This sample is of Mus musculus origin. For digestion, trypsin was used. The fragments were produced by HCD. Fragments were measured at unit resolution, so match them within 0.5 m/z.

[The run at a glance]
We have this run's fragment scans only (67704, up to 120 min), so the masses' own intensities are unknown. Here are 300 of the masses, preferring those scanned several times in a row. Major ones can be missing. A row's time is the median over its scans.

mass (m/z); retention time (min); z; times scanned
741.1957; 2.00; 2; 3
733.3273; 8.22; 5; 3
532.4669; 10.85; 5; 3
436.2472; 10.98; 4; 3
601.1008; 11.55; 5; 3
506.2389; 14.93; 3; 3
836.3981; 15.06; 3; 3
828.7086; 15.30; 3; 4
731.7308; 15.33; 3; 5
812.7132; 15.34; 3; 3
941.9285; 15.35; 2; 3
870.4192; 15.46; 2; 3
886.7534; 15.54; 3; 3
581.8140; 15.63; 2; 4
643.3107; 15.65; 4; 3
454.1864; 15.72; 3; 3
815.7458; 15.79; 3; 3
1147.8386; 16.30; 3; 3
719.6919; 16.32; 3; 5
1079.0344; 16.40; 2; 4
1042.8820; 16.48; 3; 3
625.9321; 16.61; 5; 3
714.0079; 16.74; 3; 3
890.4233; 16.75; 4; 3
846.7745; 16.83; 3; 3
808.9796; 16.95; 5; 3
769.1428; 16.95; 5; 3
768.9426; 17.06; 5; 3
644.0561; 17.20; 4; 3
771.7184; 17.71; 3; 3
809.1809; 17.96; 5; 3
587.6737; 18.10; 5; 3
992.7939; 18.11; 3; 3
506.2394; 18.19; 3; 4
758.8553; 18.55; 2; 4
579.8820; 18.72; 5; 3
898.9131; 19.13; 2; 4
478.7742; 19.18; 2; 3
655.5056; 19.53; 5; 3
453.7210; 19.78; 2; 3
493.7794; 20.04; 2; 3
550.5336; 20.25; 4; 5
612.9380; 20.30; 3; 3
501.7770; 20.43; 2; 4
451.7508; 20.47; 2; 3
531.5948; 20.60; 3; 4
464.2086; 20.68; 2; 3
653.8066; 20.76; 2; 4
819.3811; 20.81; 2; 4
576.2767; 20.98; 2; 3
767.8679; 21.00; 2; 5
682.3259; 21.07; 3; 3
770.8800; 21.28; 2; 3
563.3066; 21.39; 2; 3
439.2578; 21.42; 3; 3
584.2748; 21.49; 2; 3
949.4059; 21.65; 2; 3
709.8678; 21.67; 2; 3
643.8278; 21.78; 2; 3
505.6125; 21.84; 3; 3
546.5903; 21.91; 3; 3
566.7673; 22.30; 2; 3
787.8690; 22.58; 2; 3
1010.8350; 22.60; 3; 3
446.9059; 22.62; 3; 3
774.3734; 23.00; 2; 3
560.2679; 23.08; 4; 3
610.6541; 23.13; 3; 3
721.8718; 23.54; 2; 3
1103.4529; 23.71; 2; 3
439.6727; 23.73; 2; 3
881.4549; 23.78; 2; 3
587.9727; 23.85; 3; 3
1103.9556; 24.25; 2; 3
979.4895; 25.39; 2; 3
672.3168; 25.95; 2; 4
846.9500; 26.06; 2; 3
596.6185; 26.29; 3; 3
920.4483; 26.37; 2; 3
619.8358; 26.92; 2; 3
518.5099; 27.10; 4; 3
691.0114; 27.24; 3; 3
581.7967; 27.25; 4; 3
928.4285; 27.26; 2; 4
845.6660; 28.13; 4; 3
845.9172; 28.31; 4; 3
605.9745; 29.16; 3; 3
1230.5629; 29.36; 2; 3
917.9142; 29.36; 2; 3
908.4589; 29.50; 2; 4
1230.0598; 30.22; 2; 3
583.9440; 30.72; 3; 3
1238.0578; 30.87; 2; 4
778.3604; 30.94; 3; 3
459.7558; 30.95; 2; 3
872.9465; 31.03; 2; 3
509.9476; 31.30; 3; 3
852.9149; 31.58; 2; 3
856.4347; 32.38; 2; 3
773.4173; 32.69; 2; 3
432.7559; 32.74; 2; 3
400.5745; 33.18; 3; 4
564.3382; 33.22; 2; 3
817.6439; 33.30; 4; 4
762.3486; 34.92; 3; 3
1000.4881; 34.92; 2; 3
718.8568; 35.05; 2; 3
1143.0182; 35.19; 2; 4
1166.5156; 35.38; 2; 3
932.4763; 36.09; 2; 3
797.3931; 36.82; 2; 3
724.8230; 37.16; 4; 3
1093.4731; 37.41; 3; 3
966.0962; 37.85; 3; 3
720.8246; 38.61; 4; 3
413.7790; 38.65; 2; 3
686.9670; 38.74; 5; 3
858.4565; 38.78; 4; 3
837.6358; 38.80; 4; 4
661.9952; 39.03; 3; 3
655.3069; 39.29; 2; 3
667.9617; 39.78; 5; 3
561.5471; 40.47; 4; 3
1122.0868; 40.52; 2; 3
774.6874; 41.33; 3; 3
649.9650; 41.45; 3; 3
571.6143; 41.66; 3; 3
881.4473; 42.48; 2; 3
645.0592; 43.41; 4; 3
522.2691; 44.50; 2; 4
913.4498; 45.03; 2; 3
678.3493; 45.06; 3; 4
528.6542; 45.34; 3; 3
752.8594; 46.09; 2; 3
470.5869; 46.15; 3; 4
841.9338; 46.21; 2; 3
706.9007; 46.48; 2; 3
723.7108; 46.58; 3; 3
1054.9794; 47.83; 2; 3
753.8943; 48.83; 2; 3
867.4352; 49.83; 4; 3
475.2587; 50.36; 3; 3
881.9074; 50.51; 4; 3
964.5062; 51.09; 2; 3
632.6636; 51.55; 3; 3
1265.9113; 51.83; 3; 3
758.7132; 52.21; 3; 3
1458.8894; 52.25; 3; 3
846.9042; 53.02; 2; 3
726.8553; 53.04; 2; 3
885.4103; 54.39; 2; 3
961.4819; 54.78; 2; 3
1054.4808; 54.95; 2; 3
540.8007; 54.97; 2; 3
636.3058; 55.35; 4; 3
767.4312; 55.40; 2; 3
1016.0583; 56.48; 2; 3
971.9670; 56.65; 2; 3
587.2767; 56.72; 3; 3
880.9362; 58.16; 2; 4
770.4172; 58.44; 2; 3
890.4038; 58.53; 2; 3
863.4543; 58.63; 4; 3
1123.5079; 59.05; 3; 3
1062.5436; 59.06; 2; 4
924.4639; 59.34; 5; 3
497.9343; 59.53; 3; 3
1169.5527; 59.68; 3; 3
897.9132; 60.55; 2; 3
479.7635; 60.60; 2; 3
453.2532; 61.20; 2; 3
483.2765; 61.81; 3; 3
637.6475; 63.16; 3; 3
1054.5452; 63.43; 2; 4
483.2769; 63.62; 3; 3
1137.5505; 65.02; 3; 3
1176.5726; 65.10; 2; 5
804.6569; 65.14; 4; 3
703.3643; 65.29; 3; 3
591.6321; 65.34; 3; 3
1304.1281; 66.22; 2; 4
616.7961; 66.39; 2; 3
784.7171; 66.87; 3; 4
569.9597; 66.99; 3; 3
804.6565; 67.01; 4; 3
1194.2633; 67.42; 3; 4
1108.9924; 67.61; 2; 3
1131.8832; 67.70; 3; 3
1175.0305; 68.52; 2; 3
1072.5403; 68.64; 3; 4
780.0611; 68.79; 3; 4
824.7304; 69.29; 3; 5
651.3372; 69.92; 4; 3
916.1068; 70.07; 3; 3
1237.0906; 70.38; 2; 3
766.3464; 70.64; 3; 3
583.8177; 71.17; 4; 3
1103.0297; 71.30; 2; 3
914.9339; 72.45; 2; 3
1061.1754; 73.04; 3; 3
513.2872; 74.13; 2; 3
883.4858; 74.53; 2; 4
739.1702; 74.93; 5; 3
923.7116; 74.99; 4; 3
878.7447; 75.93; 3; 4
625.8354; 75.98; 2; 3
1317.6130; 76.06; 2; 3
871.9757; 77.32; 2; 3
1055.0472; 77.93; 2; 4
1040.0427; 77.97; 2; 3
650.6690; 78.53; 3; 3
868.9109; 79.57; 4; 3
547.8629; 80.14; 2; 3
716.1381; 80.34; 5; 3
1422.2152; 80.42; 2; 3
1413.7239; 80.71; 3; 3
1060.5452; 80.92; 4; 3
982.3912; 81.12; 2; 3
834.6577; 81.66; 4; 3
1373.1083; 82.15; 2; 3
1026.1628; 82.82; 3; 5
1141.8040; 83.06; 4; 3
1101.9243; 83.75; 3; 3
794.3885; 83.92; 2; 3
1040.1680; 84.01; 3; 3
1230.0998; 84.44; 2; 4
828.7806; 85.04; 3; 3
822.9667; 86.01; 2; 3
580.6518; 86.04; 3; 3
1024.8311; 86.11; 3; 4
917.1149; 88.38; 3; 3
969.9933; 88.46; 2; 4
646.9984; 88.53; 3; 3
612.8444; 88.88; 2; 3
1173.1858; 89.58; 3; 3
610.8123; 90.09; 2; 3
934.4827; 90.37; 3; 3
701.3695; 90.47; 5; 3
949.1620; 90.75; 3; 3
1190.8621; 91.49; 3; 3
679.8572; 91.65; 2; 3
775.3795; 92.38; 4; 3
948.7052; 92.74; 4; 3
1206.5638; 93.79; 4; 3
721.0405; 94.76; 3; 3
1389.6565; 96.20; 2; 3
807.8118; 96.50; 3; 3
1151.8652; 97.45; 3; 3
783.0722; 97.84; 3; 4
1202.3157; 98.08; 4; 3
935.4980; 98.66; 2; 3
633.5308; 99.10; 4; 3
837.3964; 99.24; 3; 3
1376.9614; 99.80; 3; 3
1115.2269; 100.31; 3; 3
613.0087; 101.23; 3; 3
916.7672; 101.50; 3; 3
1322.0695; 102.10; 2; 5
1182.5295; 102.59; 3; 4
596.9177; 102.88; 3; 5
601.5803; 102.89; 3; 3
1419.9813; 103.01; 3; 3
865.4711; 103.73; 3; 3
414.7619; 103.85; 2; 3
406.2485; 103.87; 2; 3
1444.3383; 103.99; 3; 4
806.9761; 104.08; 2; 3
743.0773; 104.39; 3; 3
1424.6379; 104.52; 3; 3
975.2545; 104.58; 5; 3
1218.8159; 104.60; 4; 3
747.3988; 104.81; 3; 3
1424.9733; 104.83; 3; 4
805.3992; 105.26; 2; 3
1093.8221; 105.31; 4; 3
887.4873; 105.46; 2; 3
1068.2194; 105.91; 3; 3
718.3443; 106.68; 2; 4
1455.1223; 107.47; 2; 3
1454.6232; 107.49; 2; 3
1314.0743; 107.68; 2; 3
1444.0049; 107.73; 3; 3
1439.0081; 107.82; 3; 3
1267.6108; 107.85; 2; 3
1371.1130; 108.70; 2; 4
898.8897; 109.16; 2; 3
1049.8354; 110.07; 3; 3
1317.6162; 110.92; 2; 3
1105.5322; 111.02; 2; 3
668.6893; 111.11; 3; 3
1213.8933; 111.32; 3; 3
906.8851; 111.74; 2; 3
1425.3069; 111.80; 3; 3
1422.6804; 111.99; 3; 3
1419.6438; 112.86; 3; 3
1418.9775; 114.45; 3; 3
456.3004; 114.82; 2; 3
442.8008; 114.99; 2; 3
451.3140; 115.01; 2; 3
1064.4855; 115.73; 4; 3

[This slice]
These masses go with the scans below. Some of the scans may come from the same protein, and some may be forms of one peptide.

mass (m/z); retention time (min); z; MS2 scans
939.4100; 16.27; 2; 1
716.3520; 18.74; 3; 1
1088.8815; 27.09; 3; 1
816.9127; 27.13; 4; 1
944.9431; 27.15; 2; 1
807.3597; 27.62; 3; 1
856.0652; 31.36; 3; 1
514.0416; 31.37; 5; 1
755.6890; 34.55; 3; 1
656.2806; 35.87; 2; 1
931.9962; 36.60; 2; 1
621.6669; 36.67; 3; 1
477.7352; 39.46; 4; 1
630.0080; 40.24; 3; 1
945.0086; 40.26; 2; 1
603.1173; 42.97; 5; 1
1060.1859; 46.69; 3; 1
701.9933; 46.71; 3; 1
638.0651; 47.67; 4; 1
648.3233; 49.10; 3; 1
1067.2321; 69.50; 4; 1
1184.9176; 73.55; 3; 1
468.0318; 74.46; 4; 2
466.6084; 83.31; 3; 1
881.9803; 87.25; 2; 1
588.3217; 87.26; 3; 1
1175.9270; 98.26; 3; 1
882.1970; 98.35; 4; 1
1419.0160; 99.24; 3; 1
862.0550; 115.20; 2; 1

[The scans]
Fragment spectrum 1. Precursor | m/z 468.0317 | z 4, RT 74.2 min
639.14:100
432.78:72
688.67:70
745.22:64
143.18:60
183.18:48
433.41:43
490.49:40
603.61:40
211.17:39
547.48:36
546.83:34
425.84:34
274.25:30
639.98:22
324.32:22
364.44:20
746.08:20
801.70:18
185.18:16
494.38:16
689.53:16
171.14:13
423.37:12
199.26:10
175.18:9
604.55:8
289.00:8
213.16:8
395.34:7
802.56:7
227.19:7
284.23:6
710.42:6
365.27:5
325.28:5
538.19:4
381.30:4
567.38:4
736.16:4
Marked peaks:
175.18 → y1
274.25 → y2
364.44 → y6²⁺
432.78 → y7²⁺
490.49 → y8²⁺
546.83 → y9²⁺
603.61 → y10²⁺
639.14 → y11²⁺
688.67 → y12²⁺
745.22 → y13²⁺
801.70 → y14²⁺
567.38 → y15³⁺
171.14 → b2
381.30 → b4
494.38 → b5
710.42 → y6-NH3
736.16 → y13-H2O²⁺
143.18 → a2
Putative peptide: GLPLLVALLDHPRAEVR
Reliability: 0.99

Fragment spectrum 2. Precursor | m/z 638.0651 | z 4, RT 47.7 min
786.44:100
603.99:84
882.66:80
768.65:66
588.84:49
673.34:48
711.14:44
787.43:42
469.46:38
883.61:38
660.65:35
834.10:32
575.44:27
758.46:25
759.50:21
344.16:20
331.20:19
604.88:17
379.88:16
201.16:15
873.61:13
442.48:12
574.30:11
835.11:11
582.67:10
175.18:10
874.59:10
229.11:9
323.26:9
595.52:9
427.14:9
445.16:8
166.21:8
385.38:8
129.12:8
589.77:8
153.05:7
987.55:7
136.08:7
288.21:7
Marked peaks:
175.18 → y1
331.20 → y2
166.21 → y2²⁺
469.46 → y8²⁺
575.44 → y10²⁺
603.99 → y11²⁺
660.65 → y12²⁺
711.14 → y13²⁺
768.65 → y14²⁺
834.10 → y15²⁺
882.66 → y16²⁺
588.84 → y16³⁺
574.30 → b5
673.34 → b6
786.44 → b7
442.48 → b8²⁺
873.61 → y16-H2O²⁺
758.46 → a7
136.08 → immonium Y
787.43 → b7 M+1
Putative peptide: SNTRDVIPMDTLGPDGYATVDRR
Reliability: 0.99

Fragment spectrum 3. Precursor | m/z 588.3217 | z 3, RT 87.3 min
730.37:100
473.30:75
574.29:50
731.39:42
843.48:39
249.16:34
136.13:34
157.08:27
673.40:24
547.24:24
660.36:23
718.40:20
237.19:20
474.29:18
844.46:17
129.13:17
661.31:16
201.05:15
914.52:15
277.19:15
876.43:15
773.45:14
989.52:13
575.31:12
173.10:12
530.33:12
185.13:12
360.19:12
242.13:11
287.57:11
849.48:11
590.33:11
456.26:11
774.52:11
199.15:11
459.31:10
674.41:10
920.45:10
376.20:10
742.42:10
Marked peaks:
376.20 → y3
473.30 → y4
237.19 → y4²⁺
574.29 → y5
673.40 → y6
730.37 → y7
843.48 → y8
914.52 → y9
277.19 → b2
590.33 → b5
718.40 → b6
849.48 → b7
920.45 → b8
157.08 → y1-H2O
456.26 → y4-NH3
360.19 → b3-H2O
459.31 → b4-H2O
249.16 → a2
136.13 → immonium Y
474.29 → y4 M+1
575.31 → y5 M+1
674.41 → y6 M+1
731.39 → y7 M+1
844.46 → y8 M+1
Putative peptide: YLTVLQMAIGVTPSNR
Reliability: 0.99

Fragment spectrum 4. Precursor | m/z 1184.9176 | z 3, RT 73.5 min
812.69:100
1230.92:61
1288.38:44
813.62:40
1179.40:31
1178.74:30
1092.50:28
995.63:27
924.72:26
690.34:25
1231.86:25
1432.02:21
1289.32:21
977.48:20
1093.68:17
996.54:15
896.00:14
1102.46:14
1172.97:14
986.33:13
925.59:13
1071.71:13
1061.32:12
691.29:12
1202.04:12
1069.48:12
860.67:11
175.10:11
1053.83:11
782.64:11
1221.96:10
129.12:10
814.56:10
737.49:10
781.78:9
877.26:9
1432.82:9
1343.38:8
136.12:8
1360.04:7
Marked peaks:
175.10 → y1
1053.83 → y10
924.72 → y17²⁺
1102.46 → y20²⁺
1230.92 → y23²⁺
1288.38 → y24²⁺
1432.02 → y27²⁺
690.34 → b6
977.48 → b9
995.63 → b18²⁺
1092.50 → b10 or b20²⁺
1221.96 → y23-H2O²⁺ or y12
1178.74 → prec-H2O³⁺
691.29 → b6 M+1
Putative peptide: ARAFEDTADDAGELIEERPPFPAATAPLAQPER picked at isotope +1
Reliability: 0.35

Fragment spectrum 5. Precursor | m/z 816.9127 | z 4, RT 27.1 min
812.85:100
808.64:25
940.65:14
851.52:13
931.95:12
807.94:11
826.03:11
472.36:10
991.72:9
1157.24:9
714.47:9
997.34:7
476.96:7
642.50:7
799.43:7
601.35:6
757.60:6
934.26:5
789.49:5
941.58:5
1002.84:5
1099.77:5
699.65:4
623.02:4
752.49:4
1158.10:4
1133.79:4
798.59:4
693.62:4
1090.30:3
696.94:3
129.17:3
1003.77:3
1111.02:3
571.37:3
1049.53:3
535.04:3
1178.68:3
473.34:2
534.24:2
Marked peaks:
472.36 → y4
601.35 → y5
714.47 → y6
476.96 → y8²⁺
534.24 → y9²⁺
642.50 → y11²⁺
757.60 → y13²⁺
826.03 → y14²⁺
940.65 → y16²⁺
997.34 → y17²⁺
1090.30 → y18²⁺
1133.79 → y19²⁺
571.37 → b5
699.65 → b6
693.62 → b12²⁺
807.94 → b14²⁺
934.26 → b16²⁺
991.72 → b17²⁺
1099.77 → b19²⁺
1157.24 → b20²⁺
851.52 → b22³⁺
1049.53 → y9-H2O
1178.68 → y10-H2O
812.85 → prec-H2O⁴⁺
473.34 → y4 M+1
Putative peptide: VRTTLKGDQSWITKHDDSEDHTIEPLSR
Reliability: 0.99

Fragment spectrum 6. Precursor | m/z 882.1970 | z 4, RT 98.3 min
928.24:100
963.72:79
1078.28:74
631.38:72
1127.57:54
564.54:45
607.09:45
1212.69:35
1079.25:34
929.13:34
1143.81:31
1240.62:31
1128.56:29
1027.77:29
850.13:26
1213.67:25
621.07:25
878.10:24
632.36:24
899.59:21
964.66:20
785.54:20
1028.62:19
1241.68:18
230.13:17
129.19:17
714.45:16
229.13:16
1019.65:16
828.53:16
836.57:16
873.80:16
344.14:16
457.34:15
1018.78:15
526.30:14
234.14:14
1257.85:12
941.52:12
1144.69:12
Marked peaks:
234.14 → y2
631.38 → y6
1212.69 → y11
607.09 → y11²⁺
785.54 → y14²⁺
850.13 → y15²⁺
899.59 → y16²⁺
928.24 → y17²⁺
963.72 → y18²⁺
1027.77 → y19²⁺
1078.28 → y20²⁺
1143.81 → y21²⁺
1257.85 → y23²⁺
229.13 → b2
344.14 → b3
457.34 → b4
714.45 → b6
828.53 → b7
941.52 → b8
1127.57 → b10
564.54 → b10²⁺
1240.62 → b11
621.07 → b11²⁺
836.57 → b15²⁺
1018.78 → y19-H2O²⁺
878.10 → prec-H2O⁴⁺
632.36 → y6 M+1
1128.56 → b10 M+1
1213.67 → y11 M+1
1241.68 → b11 M+1
Putative peptide: IDDLEKNIADLMTQAGVEELDPENKIPTAQKS
Reliability: 0.99

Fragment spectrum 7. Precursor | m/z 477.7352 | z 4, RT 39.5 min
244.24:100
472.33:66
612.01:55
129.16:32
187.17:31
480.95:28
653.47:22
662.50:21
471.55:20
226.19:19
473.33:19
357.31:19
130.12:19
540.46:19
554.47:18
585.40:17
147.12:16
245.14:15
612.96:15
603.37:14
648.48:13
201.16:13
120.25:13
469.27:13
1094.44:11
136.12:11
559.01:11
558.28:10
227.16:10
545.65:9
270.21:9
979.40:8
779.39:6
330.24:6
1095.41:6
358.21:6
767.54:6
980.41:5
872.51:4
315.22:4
Marked peaks:
147.12 → y1
244.24 → y2
357.31 → y3
472.33 → y4
585.40 → y5
315.22 → b3
480.95 → b8²⁺
554.47 → b9²⁺
612.01 → b10²⁺
662.50 → b11²⁺
129.16 → y1-H2O
558.28 → b5-NH3
653.47 → b11-H2O²⁺
767.54 → b13-H2O²⁺
872.51 → b15-H2O²⁺
226.19 → b2-H2O or y2-H2O
120.25 → immonium F
358.21 → y3 M+1
473.33 → y4 M+1
Putative peptide: KDAEMDRNFDTLDLPK
Reliability: 0.99

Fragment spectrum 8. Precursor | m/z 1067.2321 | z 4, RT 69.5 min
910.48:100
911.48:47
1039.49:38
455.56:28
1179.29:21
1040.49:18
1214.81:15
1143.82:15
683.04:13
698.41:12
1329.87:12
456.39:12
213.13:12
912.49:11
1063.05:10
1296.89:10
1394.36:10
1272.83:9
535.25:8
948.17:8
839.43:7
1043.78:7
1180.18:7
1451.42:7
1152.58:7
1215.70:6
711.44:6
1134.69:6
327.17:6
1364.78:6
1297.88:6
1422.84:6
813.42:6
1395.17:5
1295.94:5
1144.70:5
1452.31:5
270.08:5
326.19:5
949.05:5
Marked peaks:
535.25 → y5
698.41 → y6
813.42 → y7
910.48 → y8
1039.49 → y9
1152.58 → y10
683.04 → y12²⁺
1143.82 → b20²⁺
1214.81 → b22²⁺
1272.83 → b23²⁺
1329.87 → b24²⁺
1134.69 → y10-H2O
270.08 → a3
1063.05 → prec-H2O⁴⁺
Putative peptide: SLPEHFQ[+0.9840]AEPYGLEDDTRSLAADDEGGPDLEPDYSTATR
Reliability: 0.30
Runners-up: SLPEHFQAEPYGLEDDTRSLAADDEGGPDLEPDYSTATR picked at isotope +1 0.05

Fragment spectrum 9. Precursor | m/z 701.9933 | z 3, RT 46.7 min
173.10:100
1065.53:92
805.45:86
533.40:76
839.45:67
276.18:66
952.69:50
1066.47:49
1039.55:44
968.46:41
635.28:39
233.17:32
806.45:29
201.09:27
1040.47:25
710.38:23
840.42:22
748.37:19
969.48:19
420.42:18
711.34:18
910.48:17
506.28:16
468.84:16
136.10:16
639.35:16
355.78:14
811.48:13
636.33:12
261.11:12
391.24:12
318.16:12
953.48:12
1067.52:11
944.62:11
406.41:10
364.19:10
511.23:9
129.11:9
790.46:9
Marked peaks:
276.18 → y2
391.24 → y3
506.28 → y4
635.28 → y5
318.16 → y5²⁺
748.37 → y6
805.45 → y7
968.46 → y8
1065.53 → y9
533.40 → y9²⁺
952.69 → y16²⁺
201.09 → b2
420.42 → b7²⁺
910.48 → b8
1039.55 → b9
511.23 → b9-H2O²⁺
173.10 → a2
811.48 → a7
839.45 → b7 or y14²⁺
136.10 → immonium Y
636.33 → y5 M+1
806.45 → y7 M+1
969.48 → y8 M+1
1040.47 → b9 M+1
1066.47 → y9 M+1
Putative peptide: SLPEHFQAEPYGLEDDTR
Reliability: 0.99

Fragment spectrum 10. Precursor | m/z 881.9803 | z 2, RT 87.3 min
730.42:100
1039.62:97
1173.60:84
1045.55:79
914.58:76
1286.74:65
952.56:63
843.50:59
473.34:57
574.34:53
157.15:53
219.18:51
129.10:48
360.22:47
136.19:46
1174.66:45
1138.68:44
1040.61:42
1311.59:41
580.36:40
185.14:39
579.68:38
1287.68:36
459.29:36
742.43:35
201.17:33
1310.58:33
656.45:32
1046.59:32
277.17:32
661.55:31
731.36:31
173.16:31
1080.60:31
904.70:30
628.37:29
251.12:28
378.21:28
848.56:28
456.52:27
Same neutral mass as scan 3, at another charge and at about the same time. The peaks in common include that scan's b2, y4, y5, y7, y8 and y9.
Marked peaks:
473.34 → y4
574.34 → y5
730.42 → y7
843.50 → y8
914.58 → y9
1045.55 → y10
1173.60 → y11
1286.74 → y12
277.17 → b2
378.21 → b3
157.15 → y1-H2O
360.22 → b3-H2O
459.29 → b4-H2O
731.36 → y7 M+1
1046.59 → y10 M+1
1174.66 → y11 M+1
1287.68 → y12 M+1
Putative peptide: YLTVLQMAIGVTPSNR
Reliability: 0.99

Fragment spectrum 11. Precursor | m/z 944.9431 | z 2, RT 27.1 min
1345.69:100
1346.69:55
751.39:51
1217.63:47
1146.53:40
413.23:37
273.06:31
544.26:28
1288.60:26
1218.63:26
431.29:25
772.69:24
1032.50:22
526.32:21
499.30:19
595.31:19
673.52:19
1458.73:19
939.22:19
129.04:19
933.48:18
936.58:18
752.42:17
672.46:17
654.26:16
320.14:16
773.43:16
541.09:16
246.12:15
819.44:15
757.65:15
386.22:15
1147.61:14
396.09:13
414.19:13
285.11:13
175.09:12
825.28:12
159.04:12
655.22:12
Marked peaks:
413.23 → y4
751.39 → y7
1032.50 → y10
1146.53 → y11
1217.63 → y12
1288.60 → y13
1345.69 → y14
673.52 → y14²⁺
1458.73 → y15
159.04 → b2
246.12 → b3
431.29 → b5
544.26 → b6
672.46 → b8
285.11 → b4-H2O
526.32 → b6-H2O
654.26 → y6 or b8-H2O
752.42 → y7 M+1
1147.61 → y11 M+1
1218.63 → y12 M+1
1346.69 → y14 M+1
Putative peptide: SASGQLGAANSGHPLQSSGY
Reliability: 0.99

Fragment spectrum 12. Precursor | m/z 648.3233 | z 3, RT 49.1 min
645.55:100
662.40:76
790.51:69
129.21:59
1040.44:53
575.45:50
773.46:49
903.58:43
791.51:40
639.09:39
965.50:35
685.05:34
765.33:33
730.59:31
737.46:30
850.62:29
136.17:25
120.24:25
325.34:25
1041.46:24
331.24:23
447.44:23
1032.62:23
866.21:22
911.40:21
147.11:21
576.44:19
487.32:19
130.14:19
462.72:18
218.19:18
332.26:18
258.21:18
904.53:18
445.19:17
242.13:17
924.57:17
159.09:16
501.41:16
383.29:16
Marked peaks:
147.11 → y1
218.19 → y2
575.45 → y5
662.40 → y6
790.51 → y7
903.58 → y8
1032.62 → y9
911.40 → b8
1040.44 → b9
685.05 → b12²⁺
129.21 → y1-H2O
773.46 → y7-NH3
487.32 → b5-H3PO4
765.33 → b7-H2O
447.44 → b8-H2O²⁺
331.24 → y3 or b3
120.24 → immonium F
576.44 → y5 M+1
791.51 → y7 M+1
904.53 → y8 M+1
1041.46 → b9 M+1
Putative peptide: KTTSS[+79.9663]PTQELQSPFLAK
Reliability: 0.65
Runners-up: KTTS[+79.9663]SPTQELQSPFLAK 0.20; KTT[+79.9663]SSPTQELQSPFLAK 0.05; KT[+79.9663]TSSPTQELQSPFLAK 0.05

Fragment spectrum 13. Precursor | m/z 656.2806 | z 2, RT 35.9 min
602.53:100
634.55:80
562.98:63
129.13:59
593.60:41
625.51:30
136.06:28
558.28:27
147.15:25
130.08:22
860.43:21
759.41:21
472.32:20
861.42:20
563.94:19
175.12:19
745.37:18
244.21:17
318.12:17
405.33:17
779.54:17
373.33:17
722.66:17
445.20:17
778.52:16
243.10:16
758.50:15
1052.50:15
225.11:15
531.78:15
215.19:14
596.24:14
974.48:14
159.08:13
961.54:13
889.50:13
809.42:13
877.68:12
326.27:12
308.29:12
Marked peaks: nothing assigned
Putative peptide: no peptide assigned

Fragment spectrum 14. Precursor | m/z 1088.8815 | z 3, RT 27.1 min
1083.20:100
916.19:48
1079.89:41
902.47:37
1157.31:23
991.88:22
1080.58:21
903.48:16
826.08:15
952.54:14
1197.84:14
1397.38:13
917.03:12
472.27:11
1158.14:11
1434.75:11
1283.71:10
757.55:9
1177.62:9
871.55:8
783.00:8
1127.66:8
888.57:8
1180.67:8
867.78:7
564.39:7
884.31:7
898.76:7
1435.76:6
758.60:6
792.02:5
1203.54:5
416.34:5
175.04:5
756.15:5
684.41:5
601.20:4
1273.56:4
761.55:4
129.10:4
Same neutral mass as scan 5, in a different charge state and at about the same time. The peaks in common include that scan's b17²⁺, b20²⁺, y4, y5, y13²⁺ and y14²⁺.
Marked peaks:
175.04 → y1
472.27 → y4
601.20 → y5
952.54 → y8
757.55 → y13²⁺
826.08 → y14²⁺
756.15 → y19³⁺
1197.84 → y20²⁺
898.76 → y23³⁺
871.55 → b8
991.88 → b17²⁺
1157.31 → b20²⁺
1397.38 → b24²⁺
867.78 → b15-H2O²⁺
1283.71 → y11 or y22²⁺
1083.20 → prec-H2O³⁺
Putative peptide: VRTTLKGDQSWITKHDDSEDHTIEPLSR
Reliability: 0.90

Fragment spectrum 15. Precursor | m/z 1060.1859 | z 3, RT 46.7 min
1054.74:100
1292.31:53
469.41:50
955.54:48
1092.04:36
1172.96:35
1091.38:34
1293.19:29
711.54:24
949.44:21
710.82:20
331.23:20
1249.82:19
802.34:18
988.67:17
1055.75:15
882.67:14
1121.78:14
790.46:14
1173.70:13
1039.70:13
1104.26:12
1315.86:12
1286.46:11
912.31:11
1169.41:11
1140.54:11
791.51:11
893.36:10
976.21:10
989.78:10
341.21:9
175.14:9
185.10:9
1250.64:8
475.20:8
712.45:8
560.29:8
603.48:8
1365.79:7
Relative to scan 2, this peptide measures about 629.30 Da heavier. The peaks in common include scan 2's y1, y2, y8²⁺, y13²⁺ and y16²⁺.
Marked peaks:
175.14 → y1
331.23 → y2
469.41 → y8²⁺
710.82 → y13²⁺
882.67 → y16²⁺
988.67 → y18²⁺
893.36 → y24³⁺
955.54 → y26³⁺
1121.78 → b21²⁺
Putative peptide: SLDGEKSNTRDVIPMDTLGPDGYATVDRR
Reliability: 0.90

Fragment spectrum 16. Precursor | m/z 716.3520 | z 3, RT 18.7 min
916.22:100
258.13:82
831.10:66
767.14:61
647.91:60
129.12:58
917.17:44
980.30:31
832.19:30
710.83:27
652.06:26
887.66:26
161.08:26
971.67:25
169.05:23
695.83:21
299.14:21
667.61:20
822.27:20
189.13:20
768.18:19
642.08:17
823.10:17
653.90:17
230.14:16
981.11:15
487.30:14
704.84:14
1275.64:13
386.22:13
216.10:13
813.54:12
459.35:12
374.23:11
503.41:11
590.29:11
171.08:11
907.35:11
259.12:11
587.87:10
Marked peaks:
161.08 → y2
258.13 → y3
386.22 → y4
590.29 → y6
587.87 → y11²⁺
652.06 → y12²⁺
767.14 → y14²⁺
887.66 → y16²⁺
916.22 → y17²⁺
980.30 → y18²⁺
653.90 → y18³⁺
189.13 → b2
374.23 → b4
647.91 → y18-H2O³⁺
171.08 → b2-H2O
299.14 → b3-H2O
487.30 → y5 or b5
831.10 → y15²⁺ or b15²⁺
Putative peptide: TSQGLQTEQRADLECTKPAA
Reliability: 0.99

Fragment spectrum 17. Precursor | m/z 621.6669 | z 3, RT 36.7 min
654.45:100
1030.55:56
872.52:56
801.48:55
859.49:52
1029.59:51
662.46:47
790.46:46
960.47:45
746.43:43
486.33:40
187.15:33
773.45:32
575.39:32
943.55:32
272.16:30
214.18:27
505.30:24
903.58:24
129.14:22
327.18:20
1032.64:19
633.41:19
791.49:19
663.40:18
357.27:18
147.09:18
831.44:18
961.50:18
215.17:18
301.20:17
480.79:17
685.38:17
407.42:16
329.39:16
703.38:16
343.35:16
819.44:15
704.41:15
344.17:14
Marked peaks:
147.09 → y1
575.39 → y5
662.46 → y6
790.46 → y7
903.58 → y8
1032.64 → y9
505.30 → b5
703.38 → b7
831.44 → b8
960.47 → b9
480.79 → b9²⁺
129.14 → y1-H2O
773.45 → y7-NH3
685.38 → b7-H2O
407.42 → b8-H2O²⁺
663.40 → y6 M+1
791.49 → y7 M+1
961.50 → b9 M+1
Putative peptide: KTTSSPTQELQSPFLAK
Reliability: 0.99

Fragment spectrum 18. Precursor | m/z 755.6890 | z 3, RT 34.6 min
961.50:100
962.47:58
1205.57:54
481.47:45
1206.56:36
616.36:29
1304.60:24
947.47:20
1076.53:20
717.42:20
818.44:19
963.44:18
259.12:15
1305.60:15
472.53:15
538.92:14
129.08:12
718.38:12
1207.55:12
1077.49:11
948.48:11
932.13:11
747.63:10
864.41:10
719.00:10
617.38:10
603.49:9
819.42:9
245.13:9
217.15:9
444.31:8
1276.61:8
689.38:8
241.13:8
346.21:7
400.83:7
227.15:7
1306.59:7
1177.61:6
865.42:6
Marked peaks:
616.36 → y5
717.42 → y6
864.41 → y7
961.50 → y8
481.47 → y8²⁺
444.31 → b4
689.38 → b7
818.44 → b8
947.47 → b9
1076.53 → b10
538.92 → b10²⁺
1205.57 → b11
603.49 → b11²⁺
1304.60 → b12
227.15 → b2-NH3
400.83 → b8-H2O²⁺
1177.61 → a11
129.08 → a1 or y1-H2O
617.38 → y5 M+1
819.42 → b8 M+1
865.42 → y7 M+1
948.48 → b9 M+1
962.47 → y8 M+1
1077.49 → b10 M+1
1206.56 → b11 M+1
1305.60 → b12 M+1
Putative peptide: RSSISGTEEEEVPFTPDEQK
Reliability: 0.99

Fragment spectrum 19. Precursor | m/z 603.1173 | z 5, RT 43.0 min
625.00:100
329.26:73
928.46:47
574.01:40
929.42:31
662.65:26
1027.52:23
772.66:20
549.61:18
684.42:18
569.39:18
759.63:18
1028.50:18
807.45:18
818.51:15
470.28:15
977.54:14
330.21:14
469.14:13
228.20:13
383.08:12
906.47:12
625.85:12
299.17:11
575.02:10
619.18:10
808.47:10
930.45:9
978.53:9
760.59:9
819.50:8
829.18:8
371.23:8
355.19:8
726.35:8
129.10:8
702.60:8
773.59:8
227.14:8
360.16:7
Marked peaks:
329.26 → y3
574.01 → y11²⁺
702.60 → y13²⁺
759.63 → y14²⁺
549.61 → y15³⁺
625.00 → y17³⁺
662.65 → y18³⁺
371.23 → b3
470.28 → b4
569.39 → b5
684.42 → b6
928.46 → b8
1027.52 → b9
772.66 → b21³⁺
129.10 → a1
228.20 → a2
929.42 → b8 M+1
1028.50 → b9 M+1
Putative peptide: RVDVVDEDVLPEKNQEPPALARPDPGR
Reliability: 0.99

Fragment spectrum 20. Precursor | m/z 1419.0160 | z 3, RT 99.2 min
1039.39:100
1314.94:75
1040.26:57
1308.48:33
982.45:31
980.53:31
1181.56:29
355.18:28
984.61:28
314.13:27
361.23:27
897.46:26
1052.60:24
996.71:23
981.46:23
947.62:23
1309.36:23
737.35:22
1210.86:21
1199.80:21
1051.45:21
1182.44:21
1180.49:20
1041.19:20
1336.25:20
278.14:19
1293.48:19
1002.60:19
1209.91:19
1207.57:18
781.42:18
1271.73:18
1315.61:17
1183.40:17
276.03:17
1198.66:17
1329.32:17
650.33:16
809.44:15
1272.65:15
Marked peaks:
361.23 → y3
314.13 → b3
781.42 → b8
1210.86 → b12
650.33 → b7-H2O
1308.48 → y24²⁺ or y37-H2O³⁺
Putative peptide: VDVPAADLSDQVPDTDSETRIILQGSPVVQM[+15.9949]AEDAVDGER picked at isotope +1
Reliability: 0.40

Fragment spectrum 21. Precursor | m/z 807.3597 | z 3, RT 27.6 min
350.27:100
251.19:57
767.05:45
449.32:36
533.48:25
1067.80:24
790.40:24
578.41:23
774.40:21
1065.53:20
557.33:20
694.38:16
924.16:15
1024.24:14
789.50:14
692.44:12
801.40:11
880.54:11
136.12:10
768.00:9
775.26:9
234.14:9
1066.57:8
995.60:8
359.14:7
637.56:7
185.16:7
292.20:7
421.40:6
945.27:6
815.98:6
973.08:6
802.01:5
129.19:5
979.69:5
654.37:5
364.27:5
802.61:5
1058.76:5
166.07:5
Marked peaks:
654.37 → y7
1065.53 → y12
533.48 → y12²⁺
767.05 → y17²⁺
973.08 → y21²⁺
185.16 → b2
880.54 → y20-H3PO4²⁺
924.16 → y21-H3PO4²⁺
790.40 → b8-H3PO4
136.12 → immonium Y
Putative peptide: IAYQSSAS[+79.9663]PPDSAPGSVANGHGGGR
Reliability: 0.75
Runners-up: IAYQSS[+79.9663]ASPPDSAPGSVANGHGGGR 0.05

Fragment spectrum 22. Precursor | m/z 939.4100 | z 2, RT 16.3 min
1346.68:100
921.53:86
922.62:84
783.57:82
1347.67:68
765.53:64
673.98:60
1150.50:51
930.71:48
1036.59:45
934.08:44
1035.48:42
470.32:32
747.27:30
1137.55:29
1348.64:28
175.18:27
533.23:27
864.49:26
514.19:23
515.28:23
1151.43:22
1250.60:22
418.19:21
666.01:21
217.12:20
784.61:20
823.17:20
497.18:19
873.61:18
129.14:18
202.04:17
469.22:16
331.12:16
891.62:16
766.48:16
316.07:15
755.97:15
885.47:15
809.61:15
Marked peaks:
175.18 → y1
533.23 → y5
864.49 → y8
921.53 → y9
1035.48 → y10
1150.50 → y11
1346.68 → y13
673.98 → y13²⁺
217.12 → b2
331.12 → b3
418.19 → b4
765.53 → y15-H2O²⁺
514.19 → b5-H2O
515.28 → b5-NH3 or y5-H2O
930.71 → prec-H2O²⁺
1151.43 → y11 M+1
1347.67 → y13 M+1
Putative peptide: SENSNPVDNGSEDGSLTR
Reliability: 0.99

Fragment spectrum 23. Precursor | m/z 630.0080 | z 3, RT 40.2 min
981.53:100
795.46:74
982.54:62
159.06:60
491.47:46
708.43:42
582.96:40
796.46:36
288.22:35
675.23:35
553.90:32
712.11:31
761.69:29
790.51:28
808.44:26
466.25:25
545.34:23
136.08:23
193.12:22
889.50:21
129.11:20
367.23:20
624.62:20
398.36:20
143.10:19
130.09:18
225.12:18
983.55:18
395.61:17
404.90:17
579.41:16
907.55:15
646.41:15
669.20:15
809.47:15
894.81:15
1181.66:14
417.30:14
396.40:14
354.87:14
Marked peaks:
288.22 → y2
417.30 → y3
545.34 → y4
708.43 → y5
795.46 → y6
398.36 → y6²⁺
981.53 → y7
1181.66 → y9
712.11 → y11²⁺
761.69 → y12²⁺
553.90 → y13³⁺
582.96 → y14³⁺
143.10 → b2
367.23 → b4
466.25 → b5
579.41 → b6
808.44 → b8
404.90 → b8²⁺
907.55 → b9
646.41 → y10-H2O²⁺
790.51 → b8-H2O
889.50 → b9-H2O
491.47 → y7²⁺ or b13³⁺
136.08 → immonium Y
159.06 → immonium W
796.46 → y6 M+1
809.47 → b8 M+1
982.54 → y7 M+1
Putative peptide: AASHVLQTVWSYKELR
Reliability: 0.99

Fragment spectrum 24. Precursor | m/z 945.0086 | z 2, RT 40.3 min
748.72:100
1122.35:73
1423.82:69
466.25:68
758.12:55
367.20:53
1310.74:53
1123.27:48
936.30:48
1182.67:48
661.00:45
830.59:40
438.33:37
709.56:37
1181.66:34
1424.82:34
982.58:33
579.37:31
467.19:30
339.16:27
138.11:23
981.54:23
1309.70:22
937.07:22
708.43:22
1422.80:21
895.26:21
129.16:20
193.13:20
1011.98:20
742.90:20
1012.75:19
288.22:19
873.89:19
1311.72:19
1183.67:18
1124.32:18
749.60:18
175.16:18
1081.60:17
Marked peaks:
175.16 → y1
288.22 → y2
708.43 → y5
981.54 → y7
1181.66 → y9
1309.70 → y10
1422.80 → y11
873.89 → y14²⁺
367.20 → b4
466.25 → b5
579.37 → b6
339.16 → a4
Putative peptide: AASHVLQTVWSYKELR picked at isotope +1
Reliability: 0.95

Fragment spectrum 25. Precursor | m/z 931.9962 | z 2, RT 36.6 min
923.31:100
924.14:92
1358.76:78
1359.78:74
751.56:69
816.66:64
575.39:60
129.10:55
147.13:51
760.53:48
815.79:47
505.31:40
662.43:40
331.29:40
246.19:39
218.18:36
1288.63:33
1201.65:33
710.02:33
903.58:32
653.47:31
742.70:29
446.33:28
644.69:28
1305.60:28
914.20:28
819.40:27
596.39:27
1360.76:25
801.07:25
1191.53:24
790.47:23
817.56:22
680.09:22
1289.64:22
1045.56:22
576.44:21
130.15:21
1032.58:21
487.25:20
Same neutral mass as scan 17, in a different charge state and at about the same time. Recurring here: that scan's b5, y1, y5, y6, y7, y8 and y9.
Marked peaks:
147.13 → y1
218.18 → y2
331.29 → y3
575.39 → y5
662.43 → y6
790.47 → y7
903.58 → y8
1032.58 → y9
1358.76 → y12
680.09 → y12²⁺
505.31 → b5
1201.65 → b11
1288.63 → b12
129.10 → y1-H2O
487.25 → b5-H2O
1045.56 → a10
923.31 → prec-H2O²⁺
576.44 → y5 M+1
1289.64 → b12 M+1
1359.78 → y12 M+1
Putative peptide: KTTSSPTQELQSPFLAK
Reliability: 0.99

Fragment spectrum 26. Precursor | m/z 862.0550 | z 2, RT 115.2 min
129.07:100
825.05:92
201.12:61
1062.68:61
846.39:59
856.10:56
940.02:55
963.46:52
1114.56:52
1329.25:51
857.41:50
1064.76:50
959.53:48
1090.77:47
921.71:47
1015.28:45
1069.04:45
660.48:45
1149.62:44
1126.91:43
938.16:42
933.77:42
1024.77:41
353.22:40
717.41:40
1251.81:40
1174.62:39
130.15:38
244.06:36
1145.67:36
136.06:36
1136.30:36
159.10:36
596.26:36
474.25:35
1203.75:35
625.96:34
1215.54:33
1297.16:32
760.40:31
Marked peaks: nothing assigned
Putative peptide: none found

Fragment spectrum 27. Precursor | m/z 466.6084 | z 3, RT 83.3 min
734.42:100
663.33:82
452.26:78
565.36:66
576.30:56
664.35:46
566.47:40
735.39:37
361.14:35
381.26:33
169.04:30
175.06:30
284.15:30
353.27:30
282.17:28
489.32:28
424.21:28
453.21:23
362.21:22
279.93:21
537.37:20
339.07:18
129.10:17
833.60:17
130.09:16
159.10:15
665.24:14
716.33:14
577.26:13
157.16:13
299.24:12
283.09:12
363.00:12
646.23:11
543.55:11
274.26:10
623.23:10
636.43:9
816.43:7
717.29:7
Marked peaks:
175.06 → y1
274.26 → y2
361.14 → y3
489.32 → y4
576.30 → y5
663.33 → y6
734.42 → y7
169.04 → b2
282.17 → b3
381.26 → b4
452.26 → b5
565.36 → b6
157.16 → y1-H2O
716.33 → y7-H2O
816.43 → y8-NH3
353.27 → a4
537.37 → a6
453.21 → b5 M+1
577.26 → y5 M+1
664.35 → y6 M+1
717.29 → y7-H2O M+1
735.39 → y7 M+1
Putative peptide: PALVALVASSQSVR
Reliability: 0.99

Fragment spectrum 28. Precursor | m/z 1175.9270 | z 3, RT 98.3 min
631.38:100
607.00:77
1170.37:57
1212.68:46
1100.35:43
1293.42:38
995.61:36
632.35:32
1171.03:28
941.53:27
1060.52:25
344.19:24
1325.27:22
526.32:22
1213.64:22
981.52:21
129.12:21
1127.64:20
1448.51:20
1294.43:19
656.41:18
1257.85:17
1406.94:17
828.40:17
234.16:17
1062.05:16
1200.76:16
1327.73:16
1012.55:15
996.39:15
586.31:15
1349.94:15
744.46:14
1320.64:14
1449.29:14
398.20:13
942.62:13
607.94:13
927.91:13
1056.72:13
The same neutral mass as scan 6, in a different charge state and at about the same time. Shared peaks include scan 6's b8, b10, y2, y6, y11, y11²⁺, y17²⁺ and y23²⁺.
Marked peaks:
234.16 → y2
631.38 → y6
744.46 → y7
1212.68 → y11
607.00 → y11²⁺
1327.73 → y12
927.91 → y17²⁺
1257.85 → y23²⁺
1293.42 → y24²⁺
1349.94 → y25²⁺
1406.94 → y26²⁺
344.19 → b3
586.31 → b5
828.40 → b7
941.53 → b8
1012.55 → b9
1127.64 → b10
1100.35 → b20²⁺
1448.51 → b26²⁺
995.61 → b9-NH3
632.35 → y6 M+1
942.62 → b8 M+1
1213.64 → y11 M+1
Putative peptide: IDDLEKNIADLMTQAGVEELDPENKIPTAQKS
Reliability: 0.90

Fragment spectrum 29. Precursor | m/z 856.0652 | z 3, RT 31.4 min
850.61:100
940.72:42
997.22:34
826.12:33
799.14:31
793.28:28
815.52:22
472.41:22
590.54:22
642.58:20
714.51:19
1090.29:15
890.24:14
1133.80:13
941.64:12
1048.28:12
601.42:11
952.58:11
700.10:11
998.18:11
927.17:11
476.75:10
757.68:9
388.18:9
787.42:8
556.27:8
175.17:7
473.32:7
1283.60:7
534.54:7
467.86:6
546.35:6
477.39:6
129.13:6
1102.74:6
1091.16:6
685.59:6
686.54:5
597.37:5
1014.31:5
Relative to scan 5, this peptide measures about 698.45 Da lighter. The peaks in common include that scan's y8²⁺, y9²⁺, y13²⁺, y14²⁺, y16²⁺, y17²⁺, y18²⁺ and y19²⁺.
Marked peaks:
175.17 → y1
472.41 → y4
601.42 → y5
714.51 → y6
815.52 → y7
952.58 → y8
476.75 → y8²⁺
534.54 → y9²⁺
700.10 → y12²⁺
757.68 → y13²⁺
826.12 → y14²⁺
890.24 → y15²⁺
940.72 → y16²⁺
997.22 → y17²⁺
1090.29 → y18²⁺
1133.80 → y19²⁺
388.18 → b4
927.17 → b16²⁺
1048.28 → b18²⁺
556.27 → b5-H2O
546.35 → a5
642.58 → y11²⁺ or b11²⁺
799.14 → y20³⁺ or b14-H2O²⁺
473.32 → y4 M+1
Putative peptide: GDQSWITKHDDSEDHTIEPLSR
Reliability: 0.99

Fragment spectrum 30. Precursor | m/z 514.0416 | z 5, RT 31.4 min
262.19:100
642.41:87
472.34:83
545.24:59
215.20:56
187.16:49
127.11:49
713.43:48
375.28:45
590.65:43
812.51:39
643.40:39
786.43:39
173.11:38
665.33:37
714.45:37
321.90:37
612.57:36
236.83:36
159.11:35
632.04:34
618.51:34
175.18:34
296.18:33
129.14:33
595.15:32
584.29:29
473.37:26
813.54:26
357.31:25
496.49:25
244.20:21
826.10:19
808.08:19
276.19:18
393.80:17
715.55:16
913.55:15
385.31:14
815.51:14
The same neutral mass as scan 29, in a different charge state and at about the same time. Recurring here: that scan's y1, y4, y6, y7 and y14²⁺.
Marked peaks:
175.18 → y1
262.19 → y2
375.28 → y3
472.34 → y4
236.83 → y4²⁺
714.45 → y6
815.51 → y7
826.10 → y14²⁺
665.33 → y17³⁺
173.11 → b2
808.08 → b14²⁺
618.51 → b16³⁺
244.20 → y2-H2O
357.31 → y3-H2O
642.41 → y11²⁺ or b11²⁺
159.11 → immonium W
473.37 → y4 M+1
715.55 → y6 M+1
Putative peptide: GDQSWITKHDDSEDHTIEPLSR
Reliability: 0.99

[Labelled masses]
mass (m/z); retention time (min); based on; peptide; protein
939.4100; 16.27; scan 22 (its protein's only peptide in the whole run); SENSNPVDNGSEDGSLTR; Ankrd26 (rests on one peptide)
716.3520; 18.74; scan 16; TSQGLQTEQRADLECTKPAA; C3
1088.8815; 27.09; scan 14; VRTTLKGDQSWITKHDDSEDHTIEPLSR; Zfp185
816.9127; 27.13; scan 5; VRTTLKGDQSWITKHDDSEDHTIEPLSR; Zfp185
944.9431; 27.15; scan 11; SASGQLGAANSGHPLQSSGY; Zfp185
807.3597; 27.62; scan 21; IAYQSSAS[+79.9663]PPDSAPGSVANGHGGGR (site uncertain); Ubap2
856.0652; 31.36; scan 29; GDQSWITKHDDSEDHTIEPLSR; Zfp185
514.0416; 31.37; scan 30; GDQSWITKHDDSEDHTIEPLSR; Zfp185
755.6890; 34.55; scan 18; RSSISGTEEEEVPFTPDEQK; Zfp185
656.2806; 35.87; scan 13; unassigned; -
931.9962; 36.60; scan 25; KTTSSPTQELQSPFLAK; Zfp185
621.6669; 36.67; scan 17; KTTSSPTQELQSPFLAK; Zfp185
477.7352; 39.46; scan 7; KDAEMDRNFDTLDLPK; Arvcf
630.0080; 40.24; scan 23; AASHVLQTVWSYKELR; Arvcf
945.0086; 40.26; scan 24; AASHVLQTVWSYKELR picked at isotope +1; Arvcf
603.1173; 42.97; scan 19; RVDVVDEDVLPEKNQEPPALARPDPGR; Zfp185
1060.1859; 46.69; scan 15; SLDGEKSNTRDVIPMDTLGPDGYATVDRR; Arvcf
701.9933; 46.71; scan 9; SLPEHFQAEPYGLEDDTR; Arvcf
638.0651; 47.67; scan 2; SNTRDVIPMDTLGPDGYATVDRR; Arvcf
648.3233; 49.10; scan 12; KTTSS[+79.9663]PTQELQSPFLAK (site uncertain); Zfp185
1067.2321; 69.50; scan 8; SLPEHFQ[+0.9840]AEPYGLEDDTRSLAADDEGGPDLEPDYSTATR (only a guess); Arvcf, if the peptide is right
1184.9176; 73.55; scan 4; ARAFEDTADDAGELIEERPPFPAATAPLAQPER picked at isotope +1 (only a guess); Arvcf, if the peptide is right
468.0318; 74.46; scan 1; GLPLLVALLDHPRAEVR; Arvcf
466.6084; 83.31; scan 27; PALVALVASSQSVR; Arvcf
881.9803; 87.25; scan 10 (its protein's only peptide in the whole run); YLTVLQMAIGVTPSNR; Tjp1 (rests on one peptide)
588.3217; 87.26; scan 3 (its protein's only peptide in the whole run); YLTVLQMAIGVTPSNR; Tjp1 (rests on one peptide)
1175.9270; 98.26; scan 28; IDDLEKNIADLMTQAGVEELDPENKIPTAQKS; Hsbp1
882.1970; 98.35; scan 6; IDDLEKNIADLMTQAGVEELDPENKIPTAQKS; Hsbp1
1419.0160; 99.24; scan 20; VDVPAADLSDQVPDTDSETRIILQGSPVVQM[+15.9949]AEDAVDGER picked at isotope +1 (only a guess); C3, if the peptide is right
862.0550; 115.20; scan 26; unassigned; -

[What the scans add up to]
- Scans 1, 2, 7, 9, 15, 23, 24 and 27: 7 peptides of Splicing regulator ARVCF (Arvcf, P98203). These scans cover residues 251-268, 403-419, 633-648, 805-818, 822-837 and 879-907 of its 962 residues. Scans 4 and 8 may belong here too.
- Scans 5, 11, 12, 14, 17, 18, 19, 25, 29 and 30: 6 peptides of Zinc finger protein 185 (Zfp185, G5E8W8). These scans cover residues 31-58, 114-133, 150-169 and 196-239 of its 486 residues.